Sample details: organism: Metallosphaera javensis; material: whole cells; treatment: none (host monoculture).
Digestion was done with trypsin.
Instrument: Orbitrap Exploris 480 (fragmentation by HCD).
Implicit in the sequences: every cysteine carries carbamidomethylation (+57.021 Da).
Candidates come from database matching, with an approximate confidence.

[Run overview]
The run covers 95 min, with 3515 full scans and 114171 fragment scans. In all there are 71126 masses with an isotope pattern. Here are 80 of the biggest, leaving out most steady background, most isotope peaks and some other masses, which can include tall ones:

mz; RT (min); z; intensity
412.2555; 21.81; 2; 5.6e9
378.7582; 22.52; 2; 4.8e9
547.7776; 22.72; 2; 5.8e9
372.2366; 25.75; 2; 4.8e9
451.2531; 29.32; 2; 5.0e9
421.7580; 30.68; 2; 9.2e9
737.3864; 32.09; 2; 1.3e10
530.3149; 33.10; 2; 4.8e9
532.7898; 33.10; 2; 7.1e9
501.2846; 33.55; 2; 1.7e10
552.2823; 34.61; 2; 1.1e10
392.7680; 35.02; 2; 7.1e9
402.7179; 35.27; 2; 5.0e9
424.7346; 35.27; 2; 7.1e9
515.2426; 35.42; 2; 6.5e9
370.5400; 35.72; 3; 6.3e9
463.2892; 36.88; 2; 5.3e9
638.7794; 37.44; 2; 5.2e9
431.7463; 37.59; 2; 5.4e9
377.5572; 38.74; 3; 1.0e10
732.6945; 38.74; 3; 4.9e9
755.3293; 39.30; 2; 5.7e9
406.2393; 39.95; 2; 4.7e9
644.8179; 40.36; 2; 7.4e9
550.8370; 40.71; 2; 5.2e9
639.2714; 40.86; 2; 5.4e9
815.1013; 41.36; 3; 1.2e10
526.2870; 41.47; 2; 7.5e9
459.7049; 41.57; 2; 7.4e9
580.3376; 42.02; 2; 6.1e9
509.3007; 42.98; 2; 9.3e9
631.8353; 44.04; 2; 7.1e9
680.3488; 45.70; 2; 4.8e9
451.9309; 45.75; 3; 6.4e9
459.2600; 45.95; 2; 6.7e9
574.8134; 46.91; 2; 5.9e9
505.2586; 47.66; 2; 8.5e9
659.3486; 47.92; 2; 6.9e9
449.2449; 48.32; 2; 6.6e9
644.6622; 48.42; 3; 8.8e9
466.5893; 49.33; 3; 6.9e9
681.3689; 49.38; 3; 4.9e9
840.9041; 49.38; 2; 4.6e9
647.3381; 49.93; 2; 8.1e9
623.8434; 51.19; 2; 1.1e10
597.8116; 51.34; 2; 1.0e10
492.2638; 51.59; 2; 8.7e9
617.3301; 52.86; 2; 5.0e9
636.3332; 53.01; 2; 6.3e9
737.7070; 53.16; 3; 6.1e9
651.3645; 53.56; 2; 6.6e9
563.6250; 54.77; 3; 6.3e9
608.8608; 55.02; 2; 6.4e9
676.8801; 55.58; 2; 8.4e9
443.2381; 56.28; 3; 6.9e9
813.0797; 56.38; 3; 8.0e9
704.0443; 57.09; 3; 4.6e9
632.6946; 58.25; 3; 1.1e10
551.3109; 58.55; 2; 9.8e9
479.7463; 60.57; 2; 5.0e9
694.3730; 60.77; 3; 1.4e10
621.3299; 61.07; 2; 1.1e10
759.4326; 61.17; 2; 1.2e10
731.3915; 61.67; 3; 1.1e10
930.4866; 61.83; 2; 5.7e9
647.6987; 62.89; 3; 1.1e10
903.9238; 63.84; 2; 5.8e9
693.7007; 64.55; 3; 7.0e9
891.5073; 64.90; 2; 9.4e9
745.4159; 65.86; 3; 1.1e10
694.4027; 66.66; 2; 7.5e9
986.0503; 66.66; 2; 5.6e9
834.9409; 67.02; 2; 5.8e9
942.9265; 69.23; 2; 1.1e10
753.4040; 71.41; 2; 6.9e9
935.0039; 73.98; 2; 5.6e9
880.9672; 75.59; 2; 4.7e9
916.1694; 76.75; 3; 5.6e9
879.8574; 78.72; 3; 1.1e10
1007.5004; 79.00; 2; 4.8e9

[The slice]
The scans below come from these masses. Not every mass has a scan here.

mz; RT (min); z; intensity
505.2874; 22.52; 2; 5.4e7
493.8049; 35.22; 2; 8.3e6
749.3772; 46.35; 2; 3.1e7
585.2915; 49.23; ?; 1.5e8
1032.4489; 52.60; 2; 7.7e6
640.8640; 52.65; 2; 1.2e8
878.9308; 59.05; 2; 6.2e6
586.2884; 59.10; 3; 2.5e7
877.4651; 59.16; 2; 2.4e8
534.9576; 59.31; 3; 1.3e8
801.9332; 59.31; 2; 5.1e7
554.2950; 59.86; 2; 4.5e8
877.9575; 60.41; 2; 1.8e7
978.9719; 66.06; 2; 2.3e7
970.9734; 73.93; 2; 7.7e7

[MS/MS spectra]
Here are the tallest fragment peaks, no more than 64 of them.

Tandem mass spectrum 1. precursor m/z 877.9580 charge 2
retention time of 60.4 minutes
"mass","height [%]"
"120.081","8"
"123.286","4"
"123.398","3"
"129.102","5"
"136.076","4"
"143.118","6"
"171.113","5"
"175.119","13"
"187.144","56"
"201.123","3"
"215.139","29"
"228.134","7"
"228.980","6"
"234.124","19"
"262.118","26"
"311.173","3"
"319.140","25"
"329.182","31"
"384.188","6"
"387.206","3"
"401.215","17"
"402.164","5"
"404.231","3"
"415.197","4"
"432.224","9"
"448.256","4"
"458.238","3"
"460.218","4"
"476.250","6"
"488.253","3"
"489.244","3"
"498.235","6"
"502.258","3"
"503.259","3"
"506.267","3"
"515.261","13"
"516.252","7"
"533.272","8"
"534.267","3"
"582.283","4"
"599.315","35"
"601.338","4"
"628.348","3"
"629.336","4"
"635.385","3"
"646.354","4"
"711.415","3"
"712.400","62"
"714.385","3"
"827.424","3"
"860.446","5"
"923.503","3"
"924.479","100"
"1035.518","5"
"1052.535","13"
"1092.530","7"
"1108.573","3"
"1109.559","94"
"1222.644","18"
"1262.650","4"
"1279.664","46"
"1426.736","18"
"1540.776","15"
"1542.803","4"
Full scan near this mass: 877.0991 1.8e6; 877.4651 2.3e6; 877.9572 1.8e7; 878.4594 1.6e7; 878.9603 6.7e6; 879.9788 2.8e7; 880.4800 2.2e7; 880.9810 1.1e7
Fragment annotation: 175.119 y1; 401.215 y3; 502.258 y4; 599.315 y5; 712.400 y6; 827.424 y7; 924.479 y8; 1052.535 y9; 1109.559 y10; 1222.644 y11; 1279.664 y12; 1426.736 y13; 1540.776 y14; 215.139 b2; 329.182 b3; 476.250 b4; 533.272 b5; 646.354 b6; 384.188 y3-NH3; 582.283 y5-NH3; 1035.518 y9-NH3; 1092.530 y10-NH3; 311.173 b3-H2O; 458.238 b4-H2O; 515.261 b5-H2O; 628.348 b6-H2O; 629.336 b6-NH3; 187.144 a2; 448.256 a4; 143.118 int GI-CO; 171.113 int GI; 228.134 int IN; 234.124 int NF-CO; 262.118 int NF; 319.140 int NFG; 432.224 int INFG; 120.081 F immonium
Candidate sequences:
* TINFGIGQPDLPTPQ[Deamidated]R	firm

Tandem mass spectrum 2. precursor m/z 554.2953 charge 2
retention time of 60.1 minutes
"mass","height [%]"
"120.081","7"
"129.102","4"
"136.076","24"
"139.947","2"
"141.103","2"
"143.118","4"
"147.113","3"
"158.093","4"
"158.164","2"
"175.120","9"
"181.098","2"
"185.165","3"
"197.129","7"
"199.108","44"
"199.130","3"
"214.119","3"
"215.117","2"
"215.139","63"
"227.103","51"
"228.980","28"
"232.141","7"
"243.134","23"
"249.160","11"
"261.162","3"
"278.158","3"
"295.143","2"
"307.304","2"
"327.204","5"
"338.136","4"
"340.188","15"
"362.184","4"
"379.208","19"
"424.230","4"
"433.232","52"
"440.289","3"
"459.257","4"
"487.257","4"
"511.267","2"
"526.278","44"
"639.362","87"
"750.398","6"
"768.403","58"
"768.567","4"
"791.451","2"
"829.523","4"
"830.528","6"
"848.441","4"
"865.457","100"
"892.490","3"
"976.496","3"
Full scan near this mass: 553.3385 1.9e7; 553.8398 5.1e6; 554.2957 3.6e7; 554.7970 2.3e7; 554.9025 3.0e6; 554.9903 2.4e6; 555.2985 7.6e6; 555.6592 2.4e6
Fragment annotation: 175.120 y1; 232.141 y2; 379.208 y3; 526.278 y4; 639.362 y5; 768.403 y6; 865.457 y7; 433.232 y7 2+; 243.134 b2; 340.188 b3; 158.093 y1-NH3; 215.117 y2-NH3; 362.184 y3-NH3; 750.398 y6-H2O; 424.230 y7-H2O 2+; 976.496 y8-H2O; 215.139 a2; 199.108 int EP-CO; 227.103 int EP; 261.162 int LF; 295.143 int FF; 487.257 int PELF; 120.081 F immonium
Candidate sequences:
* LEPELFFGR	firm

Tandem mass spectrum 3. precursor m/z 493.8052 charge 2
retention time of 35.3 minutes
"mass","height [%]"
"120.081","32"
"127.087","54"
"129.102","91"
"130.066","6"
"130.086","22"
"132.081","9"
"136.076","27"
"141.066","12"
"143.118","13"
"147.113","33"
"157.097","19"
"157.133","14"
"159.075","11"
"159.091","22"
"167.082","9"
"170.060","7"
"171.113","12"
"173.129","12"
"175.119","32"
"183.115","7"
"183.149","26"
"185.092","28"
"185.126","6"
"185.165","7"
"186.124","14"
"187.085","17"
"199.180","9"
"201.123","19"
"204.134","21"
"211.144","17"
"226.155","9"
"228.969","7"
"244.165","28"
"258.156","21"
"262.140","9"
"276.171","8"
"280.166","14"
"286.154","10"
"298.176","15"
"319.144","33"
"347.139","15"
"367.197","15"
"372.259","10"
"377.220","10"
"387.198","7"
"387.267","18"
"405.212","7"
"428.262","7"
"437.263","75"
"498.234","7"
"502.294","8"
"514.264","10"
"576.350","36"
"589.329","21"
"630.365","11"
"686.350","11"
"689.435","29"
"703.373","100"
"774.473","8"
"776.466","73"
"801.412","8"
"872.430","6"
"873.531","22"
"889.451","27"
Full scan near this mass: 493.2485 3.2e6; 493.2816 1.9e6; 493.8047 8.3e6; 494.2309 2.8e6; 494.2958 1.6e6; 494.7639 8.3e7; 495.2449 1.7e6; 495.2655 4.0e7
Fragment annotation: 147.113 y1; 244.165 y2; 372.259 y3; 576.350 y5; 689.435 y6; 776.466 y7; 437.263 y8 2+; 211.144 b2; 298.176 b3; 129.102 y1-H2O; 130.086 y1-NH3; 226.155 y2-H2O; 428.262 y8-H2O 2+; 280.166 b3-H2O; 183.149 a2; 405.212 int SLGF; 630.365 int PSLGFK; 120.081 F immonium
Candidate sequences:
* LPSLGFKPK	firm

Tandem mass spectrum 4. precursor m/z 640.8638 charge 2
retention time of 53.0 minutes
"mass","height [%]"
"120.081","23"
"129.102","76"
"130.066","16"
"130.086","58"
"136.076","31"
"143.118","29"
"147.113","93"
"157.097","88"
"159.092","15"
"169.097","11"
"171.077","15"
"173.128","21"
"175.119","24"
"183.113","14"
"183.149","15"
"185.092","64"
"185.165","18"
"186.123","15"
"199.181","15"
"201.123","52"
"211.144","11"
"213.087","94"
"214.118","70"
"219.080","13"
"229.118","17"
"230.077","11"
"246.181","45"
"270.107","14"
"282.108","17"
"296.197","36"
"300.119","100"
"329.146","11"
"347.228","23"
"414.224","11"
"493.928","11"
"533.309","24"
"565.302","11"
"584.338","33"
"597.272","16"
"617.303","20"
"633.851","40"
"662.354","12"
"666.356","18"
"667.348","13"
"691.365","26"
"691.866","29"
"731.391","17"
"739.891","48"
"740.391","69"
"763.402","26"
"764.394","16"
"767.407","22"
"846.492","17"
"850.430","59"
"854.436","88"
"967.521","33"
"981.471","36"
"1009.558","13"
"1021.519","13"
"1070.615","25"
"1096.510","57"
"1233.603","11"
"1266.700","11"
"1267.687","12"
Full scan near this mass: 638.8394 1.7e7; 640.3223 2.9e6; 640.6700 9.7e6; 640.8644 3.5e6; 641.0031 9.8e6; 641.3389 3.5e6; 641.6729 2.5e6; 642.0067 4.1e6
Fragment annotation: 175.119 y1; 666.356 y6; 767.407 y7; 854.436 y8; 967.521 y9; 201.123 b2; 183.113 b2-H2O; 296.197 b3-H2O; 173.128 a2; 136.076 Y immonium
Candidate sequences:
* LSLISTGTIGYR	firm

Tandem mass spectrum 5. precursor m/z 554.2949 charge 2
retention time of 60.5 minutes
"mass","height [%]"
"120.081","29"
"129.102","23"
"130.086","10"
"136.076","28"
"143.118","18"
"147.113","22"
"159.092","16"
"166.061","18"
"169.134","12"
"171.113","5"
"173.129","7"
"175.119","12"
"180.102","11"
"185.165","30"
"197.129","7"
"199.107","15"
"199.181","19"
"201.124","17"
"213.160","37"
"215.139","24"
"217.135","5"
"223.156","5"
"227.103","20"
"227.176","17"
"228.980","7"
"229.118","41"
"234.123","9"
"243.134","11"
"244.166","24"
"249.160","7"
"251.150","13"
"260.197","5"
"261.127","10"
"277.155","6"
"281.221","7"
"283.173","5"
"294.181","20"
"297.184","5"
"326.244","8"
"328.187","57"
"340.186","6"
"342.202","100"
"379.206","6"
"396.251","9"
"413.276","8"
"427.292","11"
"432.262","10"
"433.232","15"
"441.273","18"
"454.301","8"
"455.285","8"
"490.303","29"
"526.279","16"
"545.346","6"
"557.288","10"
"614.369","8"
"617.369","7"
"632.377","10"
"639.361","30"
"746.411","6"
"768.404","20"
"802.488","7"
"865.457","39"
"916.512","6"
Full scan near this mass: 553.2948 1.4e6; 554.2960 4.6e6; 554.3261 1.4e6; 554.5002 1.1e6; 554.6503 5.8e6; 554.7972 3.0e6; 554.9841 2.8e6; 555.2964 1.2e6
Same precursor as scan 2 and at about the same time. Recurring here: scan 2's b3, y1, y3, y4, y5, y6, y7 and y7 2+.
Fragment annotation: 175.119 y1; 379.206 y3; 526.279 y4; 639.361 y5; 768.404 y6; 865.457 y7; 433.232 y7 2+; 243.134 b2; 340.186 b3; 215.139 a2; 120.081 F immonium
Candidate sequences:
* LEPELFFGR	firm

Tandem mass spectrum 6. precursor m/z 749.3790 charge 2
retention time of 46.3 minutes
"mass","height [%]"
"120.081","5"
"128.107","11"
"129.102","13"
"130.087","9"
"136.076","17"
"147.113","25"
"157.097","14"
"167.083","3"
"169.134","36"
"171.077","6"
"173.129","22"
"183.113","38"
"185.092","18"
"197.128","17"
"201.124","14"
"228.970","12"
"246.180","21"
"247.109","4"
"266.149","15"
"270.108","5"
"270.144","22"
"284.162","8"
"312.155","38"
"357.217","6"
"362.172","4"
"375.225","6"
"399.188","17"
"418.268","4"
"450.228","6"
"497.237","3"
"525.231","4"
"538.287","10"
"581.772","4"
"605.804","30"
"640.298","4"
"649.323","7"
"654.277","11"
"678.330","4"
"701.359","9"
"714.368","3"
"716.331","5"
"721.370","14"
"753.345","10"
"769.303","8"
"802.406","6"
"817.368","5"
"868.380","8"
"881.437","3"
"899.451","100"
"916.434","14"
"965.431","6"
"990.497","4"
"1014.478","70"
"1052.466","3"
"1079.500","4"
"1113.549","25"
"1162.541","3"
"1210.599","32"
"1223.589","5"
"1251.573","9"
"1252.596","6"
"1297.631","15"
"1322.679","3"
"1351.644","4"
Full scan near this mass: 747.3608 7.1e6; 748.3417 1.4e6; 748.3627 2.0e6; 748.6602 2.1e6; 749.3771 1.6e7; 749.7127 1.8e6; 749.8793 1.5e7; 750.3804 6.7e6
Fragment annotation: 147.113 y1; 246.180 y2; 375.225 y3; 538.287 y4; 802.406 y6; 899.451 y7; 450.228 y7 2+; 1014.478 y8; 1113.549 y9; 1210.599 y10; 605.804 y10 2+; 1297.631 y11; 649.323 y11 2+; 201.124 b2; 1351.644 b12; 129.102 y1-H2O; 130.087 y1-NH3; 357.217 y3-H2O; 881.437 y7-H2O; 183.113 b2-H2O; 270.144 b3-H2O; 173.129 a2; 157.097 int SP-CO; 167.083 int SP-H2O; 169.134 int PV-CO; 185.092 int SP; 197.128 int PV; 266.149 int SPV-H2O; 284.162 int SPV; 312.155 int PVD; 362.172 int PTY; 399.188 int SPVD; 525.231 int PTYY; 654.277 int PTYYE; 753.345 int PTYYEV; 136.076 Y immonium
Candidate sequences:
* VTSPVDPTYYEVK	firm

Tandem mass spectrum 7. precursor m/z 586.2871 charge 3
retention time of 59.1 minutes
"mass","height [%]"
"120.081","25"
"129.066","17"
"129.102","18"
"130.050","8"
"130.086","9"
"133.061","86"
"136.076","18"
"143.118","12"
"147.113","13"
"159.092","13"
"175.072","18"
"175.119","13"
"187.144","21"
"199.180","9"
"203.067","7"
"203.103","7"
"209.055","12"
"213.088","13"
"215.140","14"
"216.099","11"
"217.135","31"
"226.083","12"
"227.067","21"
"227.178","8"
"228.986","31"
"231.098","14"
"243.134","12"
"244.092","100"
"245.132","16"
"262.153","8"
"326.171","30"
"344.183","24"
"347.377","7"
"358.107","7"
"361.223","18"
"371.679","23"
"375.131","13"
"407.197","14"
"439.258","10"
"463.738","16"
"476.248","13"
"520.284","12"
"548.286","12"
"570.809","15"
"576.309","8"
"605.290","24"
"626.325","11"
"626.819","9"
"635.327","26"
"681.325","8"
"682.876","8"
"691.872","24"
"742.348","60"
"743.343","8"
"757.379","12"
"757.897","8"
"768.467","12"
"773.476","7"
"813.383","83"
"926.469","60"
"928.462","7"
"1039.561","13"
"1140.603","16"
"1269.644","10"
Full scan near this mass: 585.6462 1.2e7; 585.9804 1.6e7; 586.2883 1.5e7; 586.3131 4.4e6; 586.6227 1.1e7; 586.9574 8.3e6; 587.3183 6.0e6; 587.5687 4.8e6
Fragment annotation: 175.119 y1; 262.153 y2; 361.223 y3; 476.248 y4; 605.290 y5; 742.348 y6; 371.679 y6 2+; 813.383 y7; 407.197 y7 2+; 926.469 y8; 463.738 y8 2+; 1039.561 y9; 520.284 y9 2+; 1140.603 y10; 570.809 y10 2+; 1269.644 y11; 635.327 y11 2+; 691.872 y12 2+; 757.379 y13 2+; 244.092 b2; 375.131 b3; 626.325 y11-H2O 2+; 626.819 y11-NH3 2+; 226.083 b2-H2O; 227.067 b2-NH3; 358.107 b3-NH3; 216.099 a2; 187.144 int TI-CO; 199.180 int IL-CO; 203.103 int ET-CO; 213.088 int ET-H2O; 215.140 int TI; 217.135 int ML-CO; 227.178 int IL; 231.098 int ET; 243.134 int LE; 245.132 int ML; 326.171 int LET-H2O; 344.183 int LET
Candidate sequences:
* DQMLETILAHEDVSR	firm

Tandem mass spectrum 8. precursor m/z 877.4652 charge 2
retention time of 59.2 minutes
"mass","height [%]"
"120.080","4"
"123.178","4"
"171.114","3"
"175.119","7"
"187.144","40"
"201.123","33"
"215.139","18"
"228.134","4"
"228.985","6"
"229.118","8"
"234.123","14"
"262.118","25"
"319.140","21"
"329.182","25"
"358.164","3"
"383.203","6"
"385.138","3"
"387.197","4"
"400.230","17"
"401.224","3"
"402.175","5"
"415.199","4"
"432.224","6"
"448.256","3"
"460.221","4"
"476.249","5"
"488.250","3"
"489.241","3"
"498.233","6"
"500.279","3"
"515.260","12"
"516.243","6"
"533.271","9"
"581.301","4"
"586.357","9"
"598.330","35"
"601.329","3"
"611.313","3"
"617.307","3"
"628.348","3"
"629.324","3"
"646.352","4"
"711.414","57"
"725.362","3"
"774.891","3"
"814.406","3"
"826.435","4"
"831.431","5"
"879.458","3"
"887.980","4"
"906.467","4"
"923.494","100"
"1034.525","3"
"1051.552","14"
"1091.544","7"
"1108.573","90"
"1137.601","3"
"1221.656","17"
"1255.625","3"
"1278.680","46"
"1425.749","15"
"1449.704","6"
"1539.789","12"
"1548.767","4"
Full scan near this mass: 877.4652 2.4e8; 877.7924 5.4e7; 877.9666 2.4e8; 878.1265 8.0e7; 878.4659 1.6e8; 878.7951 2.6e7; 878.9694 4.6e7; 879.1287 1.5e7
Against scan 1, the neutral mass is about 0.99 Da lighter. The peaks in common include that scan's b2, b3, b4, b5, b6 and y1. Shifted by that mass: that scan's y3 to 400.230, y5 to 598.330, y6 to 711.414, y7 to 826.435, y8 to 923.494.
Fragment annotation: 175.119 y1; 400.230 y3; 598.330 y5; 711.414 y6; 826.435 y7; 923.494 y8; 1051.552 y9; 1108.573 y10; 1221.656 y11; 1278.680 y12; 1425.749 y13; 1539.789 y14; 215.139 b2; 329.182 b3; 476.249 b4; 533.271 b5; 646.352 b6; 831.431 b8; 383.203 y3-NH3; 581.301 y5-NH3; 906.467 y8-NH3; 1034.525 y9-NH3; 1091.544 y10-NH3; 515.260 b5-H2O; 516.243 b5-NH3; 628.348 b6-H2O; 629.324 b6-NH3; 814.406 b8-NH3; 187.144 a2; 448.256 a4; 171.114 int GI; 201.123 int DL-CO; 228.134 int IN; 229.118 int DL; 234.123 int NF-CO; 262.118 int NF; 319.140 int NFG; 432.224 int INFG; 120.080 F immonium
Candidate sequences:
* TINFGIGQPDLPTPQR	firm

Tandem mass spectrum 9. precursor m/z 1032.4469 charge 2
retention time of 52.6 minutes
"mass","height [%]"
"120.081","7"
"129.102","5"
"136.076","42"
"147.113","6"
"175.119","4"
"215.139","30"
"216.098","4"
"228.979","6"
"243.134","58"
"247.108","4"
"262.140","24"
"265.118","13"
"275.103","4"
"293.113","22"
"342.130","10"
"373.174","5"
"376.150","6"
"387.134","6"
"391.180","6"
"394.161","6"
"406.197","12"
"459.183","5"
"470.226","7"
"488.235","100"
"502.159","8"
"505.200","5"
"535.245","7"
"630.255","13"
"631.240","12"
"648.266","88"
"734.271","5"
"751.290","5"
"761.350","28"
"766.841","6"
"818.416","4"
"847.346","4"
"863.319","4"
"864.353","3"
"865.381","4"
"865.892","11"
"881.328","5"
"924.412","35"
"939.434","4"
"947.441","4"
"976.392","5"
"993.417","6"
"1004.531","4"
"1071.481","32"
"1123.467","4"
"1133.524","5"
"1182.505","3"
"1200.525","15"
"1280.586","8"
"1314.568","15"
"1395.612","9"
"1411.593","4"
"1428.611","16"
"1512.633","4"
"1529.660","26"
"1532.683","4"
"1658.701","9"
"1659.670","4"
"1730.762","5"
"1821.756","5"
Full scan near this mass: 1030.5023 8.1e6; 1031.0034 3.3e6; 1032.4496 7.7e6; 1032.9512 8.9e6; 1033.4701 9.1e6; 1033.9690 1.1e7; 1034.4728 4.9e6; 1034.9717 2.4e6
Fragment annotation: 147.113 y1; 262.140 y2; 391.180 y3; 488.235 y4; 648.266 y5; 761.350 y6; 924.412 y7; 1071.481 y8; 1200.525 y9; 1314.568 y10; 1428.611 y11; 1529.660 y12; 1658.701 y13; 1821.756 y14; 243.134 b2; 406.197 b3; 535.245 b4; 993.417 b8; 129.102 y1-H2O; 373.174 y3-H2O; 470.226 y4-H2O; 630.255 y5-H2O; 631.240 y5-NH3; 1182.505 y9-H2O; 1411.593 y11-NH3; 1512.633 y12-NH3; 847.346 b7-NH3; 976.392 b8-NH3; 1123.467 b9-NH3; 215.139 a2; 216.098 int TN; 265.118 int EY-CO; 275.103 int EY-H2O; 293.113 int EY; 342.130 int PED; 376.150 int YET-H2O; 387.134 int CPE; 394.161 int YET; 459.183 int ETNN; 502.159 int CPED; 120.081 F immonium; 136.076 Y immonium
Candidate sequences:
* LEYETNNEFYICPEDK	firm

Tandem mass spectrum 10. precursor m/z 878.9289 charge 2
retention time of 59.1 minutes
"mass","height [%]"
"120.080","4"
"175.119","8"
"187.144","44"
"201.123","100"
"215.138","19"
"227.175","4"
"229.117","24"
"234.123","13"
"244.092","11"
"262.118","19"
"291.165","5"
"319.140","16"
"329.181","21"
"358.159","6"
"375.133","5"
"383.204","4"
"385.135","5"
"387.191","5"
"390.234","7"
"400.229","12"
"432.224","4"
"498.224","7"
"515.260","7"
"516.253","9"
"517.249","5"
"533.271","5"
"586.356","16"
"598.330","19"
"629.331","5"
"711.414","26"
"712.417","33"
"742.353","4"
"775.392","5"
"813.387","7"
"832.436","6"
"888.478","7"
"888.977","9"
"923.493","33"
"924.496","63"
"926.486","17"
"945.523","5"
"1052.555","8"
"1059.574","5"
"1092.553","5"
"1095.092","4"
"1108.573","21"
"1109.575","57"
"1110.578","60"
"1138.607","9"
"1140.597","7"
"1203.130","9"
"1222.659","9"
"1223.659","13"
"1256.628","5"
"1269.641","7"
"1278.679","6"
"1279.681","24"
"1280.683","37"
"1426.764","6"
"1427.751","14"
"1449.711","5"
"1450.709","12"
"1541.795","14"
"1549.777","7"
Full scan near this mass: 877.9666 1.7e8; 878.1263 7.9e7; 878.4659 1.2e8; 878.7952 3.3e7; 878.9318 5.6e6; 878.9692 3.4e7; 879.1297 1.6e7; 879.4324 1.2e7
The same neutral mass as scan 7, at another charge and at about the same time. The peaks in common include that scan's b2, b3, y1, y6, y7, y10 and y11.
Fragment annotation: 175.119 y1; 742.353 y6; 813.387 y7; 1140.597 y10; 1269.641 y11; 244.092 b2; 375.133 b3
Candidate sequences:
* DQMLETILAHEDVSR	good
Probable second peptide in the scan: TINFGIGQPDLPTPQR [z=2] - 215.138 b2; 329.181 b3; 400.229 y3; 533.271 b5; 598.330 y5; 711.414 y6; 923.493 y8; 1108.573 y10; 1278.679 y12

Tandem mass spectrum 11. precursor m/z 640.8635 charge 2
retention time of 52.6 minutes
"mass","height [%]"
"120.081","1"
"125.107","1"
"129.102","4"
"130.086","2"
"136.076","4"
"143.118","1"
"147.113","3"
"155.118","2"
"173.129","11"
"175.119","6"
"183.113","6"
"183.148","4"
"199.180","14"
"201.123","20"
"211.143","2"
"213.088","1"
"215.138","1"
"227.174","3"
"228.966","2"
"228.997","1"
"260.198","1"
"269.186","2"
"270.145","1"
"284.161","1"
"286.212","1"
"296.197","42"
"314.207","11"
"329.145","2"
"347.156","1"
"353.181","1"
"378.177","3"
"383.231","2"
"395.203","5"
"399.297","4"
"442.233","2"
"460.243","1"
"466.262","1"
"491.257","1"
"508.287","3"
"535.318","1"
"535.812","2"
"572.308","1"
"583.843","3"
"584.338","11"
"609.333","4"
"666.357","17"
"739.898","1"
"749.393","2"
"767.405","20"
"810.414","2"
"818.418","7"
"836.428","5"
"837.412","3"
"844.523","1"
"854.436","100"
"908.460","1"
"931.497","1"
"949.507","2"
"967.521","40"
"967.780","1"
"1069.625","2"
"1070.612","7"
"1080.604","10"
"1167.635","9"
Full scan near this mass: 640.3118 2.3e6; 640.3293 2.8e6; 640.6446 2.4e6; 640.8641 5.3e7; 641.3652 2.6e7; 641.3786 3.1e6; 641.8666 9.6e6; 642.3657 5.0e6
The same precursor as scan 4 and at about the same time. Recurring here: that scan's b2, y1, y6, y7, y8 and y9.
Fragment annotation: 175.119 y1; 395.203 y3; 508.287 y4; 609.333 y5; 666.357 y6; 767.405 y7; 854.436 y8; 967.521 y9; 1080.604 y10; 1167.635 y11; 201.123 b2; 314.207 b3; 378.177 y3-NH3; 491.257 y4-NH3; 749.393 y7-H2O; 836.428 y8-H2O; 837.412 y8-NH3; 949.507 y9-H2O; 183.113 b2-H2O; 296.197 b3-H2O; 173.129 a2; 286.212 a3; 199.180 int LI-CO; 215.138 int TI; 227.174 int LI; 347.156 int STGT; 136.076 Y immonium
Candidate sequences:
* LSLISTGTIGYR	firm

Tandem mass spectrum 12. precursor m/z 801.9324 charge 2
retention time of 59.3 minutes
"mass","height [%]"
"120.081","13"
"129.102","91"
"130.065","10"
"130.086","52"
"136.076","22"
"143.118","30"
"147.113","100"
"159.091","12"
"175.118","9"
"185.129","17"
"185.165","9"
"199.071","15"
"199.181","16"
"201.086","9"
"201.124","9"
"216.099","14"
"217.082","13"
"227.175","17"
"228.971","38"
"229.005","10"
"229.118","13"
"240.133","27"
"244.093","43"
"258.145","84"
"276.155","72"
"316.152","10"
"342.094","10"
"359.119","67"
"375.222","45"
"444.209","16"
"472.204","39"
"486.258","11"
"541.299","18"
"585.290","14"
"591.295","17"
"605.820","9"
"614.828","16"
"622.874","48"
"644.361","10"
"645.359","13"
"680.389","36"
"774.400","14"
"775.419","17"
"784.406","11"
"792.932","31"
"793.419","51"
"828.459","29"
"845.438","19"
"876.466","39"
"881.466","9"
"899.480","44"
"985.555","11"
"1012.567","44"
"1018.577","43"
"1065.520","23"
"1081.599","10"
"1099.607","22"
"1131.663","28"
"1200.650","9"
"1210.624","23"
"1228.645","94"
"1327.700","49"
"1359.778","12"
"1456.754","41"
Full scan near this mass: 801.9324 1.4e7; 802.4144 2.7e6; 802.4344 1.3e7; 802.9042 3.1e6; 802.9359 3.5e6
Fragment annotation: 147.113 y1; 276.155 y2; 375.222 y3; 591.295 y5; 775.419 y7; 876.466 y8; 1018.577 y9; 1131.663 y10; 622.874 y11 2+; 1359.778 y12; 680.389 y12 2+; 244.093 b2; 359.119 b3; 472.204 b4; 585.290 b5; 899.480 b8; 1012.567 b9; 1099.607 b10; 1228.645 b11; 614.828 b11 2+; 1327.700 b12; 1456.754 b13; 129.102 y1-H2O; 130.086 y1-NH3; 258.145 y2-H2O; 486.258 y4-H2O; 342.094 b3-NH3; 881.466 b8-H2O; 1081.599 b10-H2O; 541.299 b10-H2O 2+; 1210.624 b11-H2O; 605.820 b11-H2O 2+; 216.099 a2; 444.209 a4; 1200.650 a11; 792.932 p-H2O 2+; 793.419 p-NH3 2+; 185.129 int AL; 199.071 int SE-H2O; 199.181 int LL-CO; 201.124 int LS; 217.082 int SE; 227.175 int LL; 229.118 int DL; 316.152 int SEV
Candidate sequences:
* NEDLLK[Methyl]TALSEVEK	good

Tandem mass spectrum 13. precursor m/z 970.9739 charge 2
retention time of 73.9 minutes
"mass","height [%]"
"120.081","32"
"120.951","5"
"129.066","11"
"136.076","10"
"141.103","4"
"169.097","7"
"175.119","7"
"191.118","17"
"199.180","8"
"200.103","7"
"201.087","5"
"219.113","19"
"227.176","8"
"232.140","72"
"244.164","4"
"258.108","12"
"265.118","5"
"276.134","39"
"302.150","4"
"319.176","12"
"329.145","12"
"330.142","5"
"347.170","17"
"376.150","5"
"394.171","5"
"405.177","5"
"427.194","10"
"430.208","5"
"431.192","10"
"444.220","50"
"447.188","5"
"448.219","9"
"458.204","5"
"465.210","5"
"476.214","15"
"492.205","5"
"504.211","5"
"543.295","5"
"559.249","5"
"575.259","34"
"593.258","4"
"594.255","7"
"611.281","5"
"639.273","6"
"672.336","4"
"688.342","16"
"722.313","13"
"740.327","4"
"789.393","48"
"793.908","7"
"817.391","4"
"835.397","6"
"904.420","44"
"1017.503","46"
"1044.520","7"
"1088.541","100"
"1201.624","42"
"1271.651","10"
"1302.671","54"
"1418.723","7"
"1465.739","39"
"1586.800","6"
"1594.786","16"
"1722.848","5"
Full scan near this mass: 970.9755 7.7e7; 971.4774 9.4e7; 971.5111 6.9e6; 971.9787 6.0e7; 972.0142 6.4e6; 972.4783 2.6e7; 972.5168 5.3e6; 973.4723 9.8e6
Fragment annotation: 175.119 y1; 232.140 y2; 444.220 y4; 575.259 y5; 688.342 y6; 789.393 y7; 904.420 y8; 1017.503 y9; 1088.541 y10; 1201.624 y11; 1302.671 y12; 1465.739 y13; 1722.848 y16; 219.113 b2; 276.134 b3; 347.170 b4; 476.214 b5; 639.273 b6; 740.327 b7; 1594.786 b15; 330.142 y3-NH3; 427.194 y4-NH3; 458.204 b5-H2O; 722.313 b7-H2O; 835.397 b8-H2O; 191.118 a2; 319.176 a4; 448.219 a5; 611.281 a6; 129.066 int AG; 200.103 int AGA; 201.087 int AE; 258.108 int GAE; 265.118 int YT; 329.145 int AGAE; 120.081 F immonium; 136.076 Y immonium
Candidate sequences:
* FAGAEYTIALDTIMPDGR	firm
Probable second peptide in the scan: LLEPAFGGINLEDIESPK [z=2] - 227.176 b2; 244.164 y2; 817.391 y7; 1044.520 y9; 1271.651 y12; 1418.723 y13; 1586.800 y15

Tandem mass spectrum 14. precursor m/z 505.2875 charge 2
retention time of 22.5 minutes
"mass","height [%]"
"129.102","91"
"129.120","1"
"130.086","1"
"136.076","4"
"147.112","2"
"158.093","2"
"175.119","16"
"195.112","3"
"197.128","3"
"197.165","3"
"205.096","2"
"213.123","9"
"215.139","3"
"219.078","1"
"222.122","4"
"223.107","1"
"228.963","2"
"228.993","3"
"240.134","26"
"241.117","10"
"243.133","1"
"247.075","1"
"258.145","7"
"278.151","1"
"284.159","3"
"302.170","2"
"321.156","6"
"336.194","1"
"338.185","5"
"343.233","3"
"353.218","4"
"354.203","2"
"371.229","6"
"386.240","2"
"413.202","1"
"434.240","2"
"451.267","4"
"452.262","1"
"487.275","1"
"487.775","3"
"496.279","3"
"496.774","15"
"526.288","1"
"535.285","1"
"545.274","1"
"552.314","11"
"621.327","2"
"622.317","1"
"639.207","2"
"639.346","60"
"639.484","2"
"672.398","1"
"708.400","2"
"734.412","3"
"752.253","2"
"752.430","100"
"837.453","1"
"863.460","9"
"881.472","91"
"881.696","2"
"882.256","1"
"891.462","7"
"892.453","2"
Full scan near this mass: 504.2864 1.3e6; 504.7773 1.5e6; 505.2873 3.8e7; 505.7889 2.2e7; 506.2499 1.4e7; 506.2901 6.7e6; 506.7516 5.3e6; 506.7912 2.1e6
Fragment annotation: 175.119 y1; 338.185 y2; 451.267 y3; 552.314 y4; 639.346 y5; 752.430 y6; 881.472 y7; 258.145 b2; 371.229 b3; 672.398 b6; 158.093 y1-NH3; 321.156 y2-NH3; 434.240 y3-NH3; 535.285 y4-NH3; 622.317 y5-NH3; 863.460 y7-H2O; 240.134 b2-H2O; 241.117 b2-NH3; 353.218 b3-H2O; 354.203 b3-NH3; 343.233 a3; 496.279 p-H2O 2+; 496.774 p-NH3 2+; 197.128 int TL-H2O; 215.139 int TL; 243.133 int EI; 284.159 int IST-H2O; 302.170 int IST; 136.076 Y immonium
Candidate sequences:
* KEISTLYR	firm

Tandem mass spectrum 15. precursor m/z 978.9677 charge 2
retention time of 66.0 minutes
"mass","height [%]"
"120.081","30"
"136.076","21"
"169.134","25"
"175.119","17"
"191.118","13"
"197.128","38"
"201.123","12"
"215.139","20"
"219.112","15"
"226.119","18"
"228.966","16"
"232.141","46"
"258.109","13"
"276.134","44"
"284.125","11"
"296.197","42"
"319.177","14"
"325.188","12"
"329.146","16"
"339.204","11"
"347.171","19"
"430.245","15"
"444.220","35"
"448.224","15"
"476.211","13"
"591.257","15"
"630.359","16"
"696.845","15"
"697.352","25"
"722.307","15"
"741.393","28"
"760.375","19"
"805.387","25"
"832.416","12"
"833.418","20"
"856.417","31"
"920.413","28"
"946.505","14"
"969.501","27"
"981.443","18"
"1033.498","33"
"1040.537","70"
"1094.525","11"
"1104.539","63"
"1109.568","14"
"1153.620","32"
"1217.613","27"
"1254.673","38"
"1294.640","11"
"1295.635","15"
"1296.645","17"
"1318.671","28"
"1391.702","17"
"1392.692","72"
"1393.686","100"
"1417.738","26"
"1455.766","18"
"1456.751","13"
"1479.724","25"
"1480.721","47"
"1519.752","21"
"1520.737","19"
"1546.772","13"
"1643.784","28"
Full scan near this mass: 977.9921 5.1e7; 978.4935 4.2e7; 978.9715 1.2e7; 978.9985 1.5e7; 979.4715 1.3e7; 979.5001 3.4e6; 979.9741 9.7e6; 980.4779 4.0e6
Against scan 13, this peptide measures about 15.99 Da heavier. The peaks in common include that scan's b2, b3, b4, b5, y1, y2 and y4. Moved by the same mass: scan 13's y5 to 591.257, y7 to 805.387, y8 to 920.413, y9 to 1033.498, y10 to 1104.539.
Fragment annotation: 175.119 y1; 232.141 y2; 444.220 y4; 591.257 y5; 805.387 y7; 920.413 y8; 1033.498 y9; 1104.539 y10; 1217.613 y11; 1318.671 y12; 219.112 b2; 276.134 b3; 347.171 b4; 476.211 b5; 741.393 y7-CH4SO; 856.417 y8-CH4SO; 969.501 y9-CH4SO; 1040.537 y10-CH4SO; 1153.620 y11-CH4SO; 1254.673 y12-CH4SO; 1417.738 y13-CH4SO; 1546.772 y14-CH4SO; 722.307 b7-H2O; 191.118 a2; 319.177 a4; 258.109 int GAE; 329.146 int AGAE; 120.081 F immonium; 136.076 Y immonium
Candidate sequences:
* FAGAEYTIALDTIM[Oxidation]PDGR	firm

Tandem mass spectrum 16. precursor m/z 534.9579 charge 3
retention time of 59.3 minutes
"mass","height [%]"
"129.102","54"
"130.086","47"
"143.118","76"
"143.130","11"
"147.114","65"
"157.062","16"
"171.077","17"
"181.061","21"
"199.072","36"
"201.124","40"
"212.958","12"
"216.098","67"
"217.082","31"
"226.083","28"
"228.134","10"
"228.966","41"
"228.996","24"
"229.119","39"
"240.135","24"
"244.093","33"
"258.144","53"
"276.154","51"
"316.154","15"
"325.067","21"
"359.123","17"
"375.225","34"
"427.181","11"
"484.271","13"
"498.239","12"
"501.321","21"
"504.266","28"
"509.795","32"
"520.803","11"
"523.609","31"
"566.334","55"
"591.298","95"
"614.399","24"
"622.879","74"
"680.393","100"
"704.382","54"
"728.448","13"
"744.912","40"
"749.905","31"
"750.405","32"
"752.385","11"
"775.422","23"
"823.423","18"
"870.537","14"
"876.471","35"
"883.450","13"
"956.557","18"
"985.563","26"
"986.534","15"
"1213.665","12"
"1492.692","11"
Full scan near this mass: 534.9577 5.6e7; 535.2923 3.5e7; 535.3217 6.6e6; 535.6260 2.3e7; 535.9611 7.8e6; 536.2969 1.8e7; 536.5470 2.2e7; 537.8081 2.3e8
Same neutral mass as scan 12, in a different charge state and at about the same time. Recurring here: scan 12's y1, y2, y3, y5, y7, y8, y11 2+ and y12 2+.
Fragment annotation: 147.114 y1; 276.154 y2; 375.225 y3; 504.266 y4; 591.298 y5; 704.382 y6; 775.422 y7; 876.471 y8; 509.795 y9 2+; 566.334 y10 2+; 622.879 y11 2+; 680.393 y12 2+; 744.912 y13 2+; 244.093 b2; 359.123 b3; 129.102 y1-H2O; 130.086 y1-NH3; 258.144 y2-H2O; 226.083 b2-H2O; 216.098 a2; 199.072 int SE-H2O; 201.124 int LS; 217.082 int SE; 229.119 int DL; 316.154 int SEV
Candidate sequences:
* NEDLLK[Methyl]TALSEVEK	good

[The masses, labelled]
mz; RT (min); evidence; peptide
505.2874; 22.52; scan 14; KEISTLYR
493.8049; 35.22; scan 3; LPSLGFKPK
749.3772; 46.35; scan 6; VTSPVDPTYYEVK
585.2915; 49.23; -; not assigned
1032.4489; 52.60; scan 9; LEYETNNEFYICPEDK
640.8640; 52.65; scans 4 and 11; LSLISTGTIGYR
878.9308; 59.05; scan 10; DQMLETILAHEDVSR
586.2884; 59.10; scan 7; DQMLETILAHEDVSR
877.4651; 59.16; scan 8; TINFGIGQPDLPTPQR
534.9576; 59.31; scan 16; NEDLLK[Methyl]TALSEVEK
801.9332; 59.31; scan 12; NEDLLK[Methyl]TALSEVEK
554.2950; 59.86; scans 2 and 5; LEPELFFGR
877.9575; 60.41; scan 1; TINFGIGQPDLPTPQ[Deamidated]R
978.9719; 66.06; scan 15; FAGAEYTIALDTIM[Oxidation]PDGR
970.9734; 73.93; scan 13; FAGAEYTIALDTIMPDGR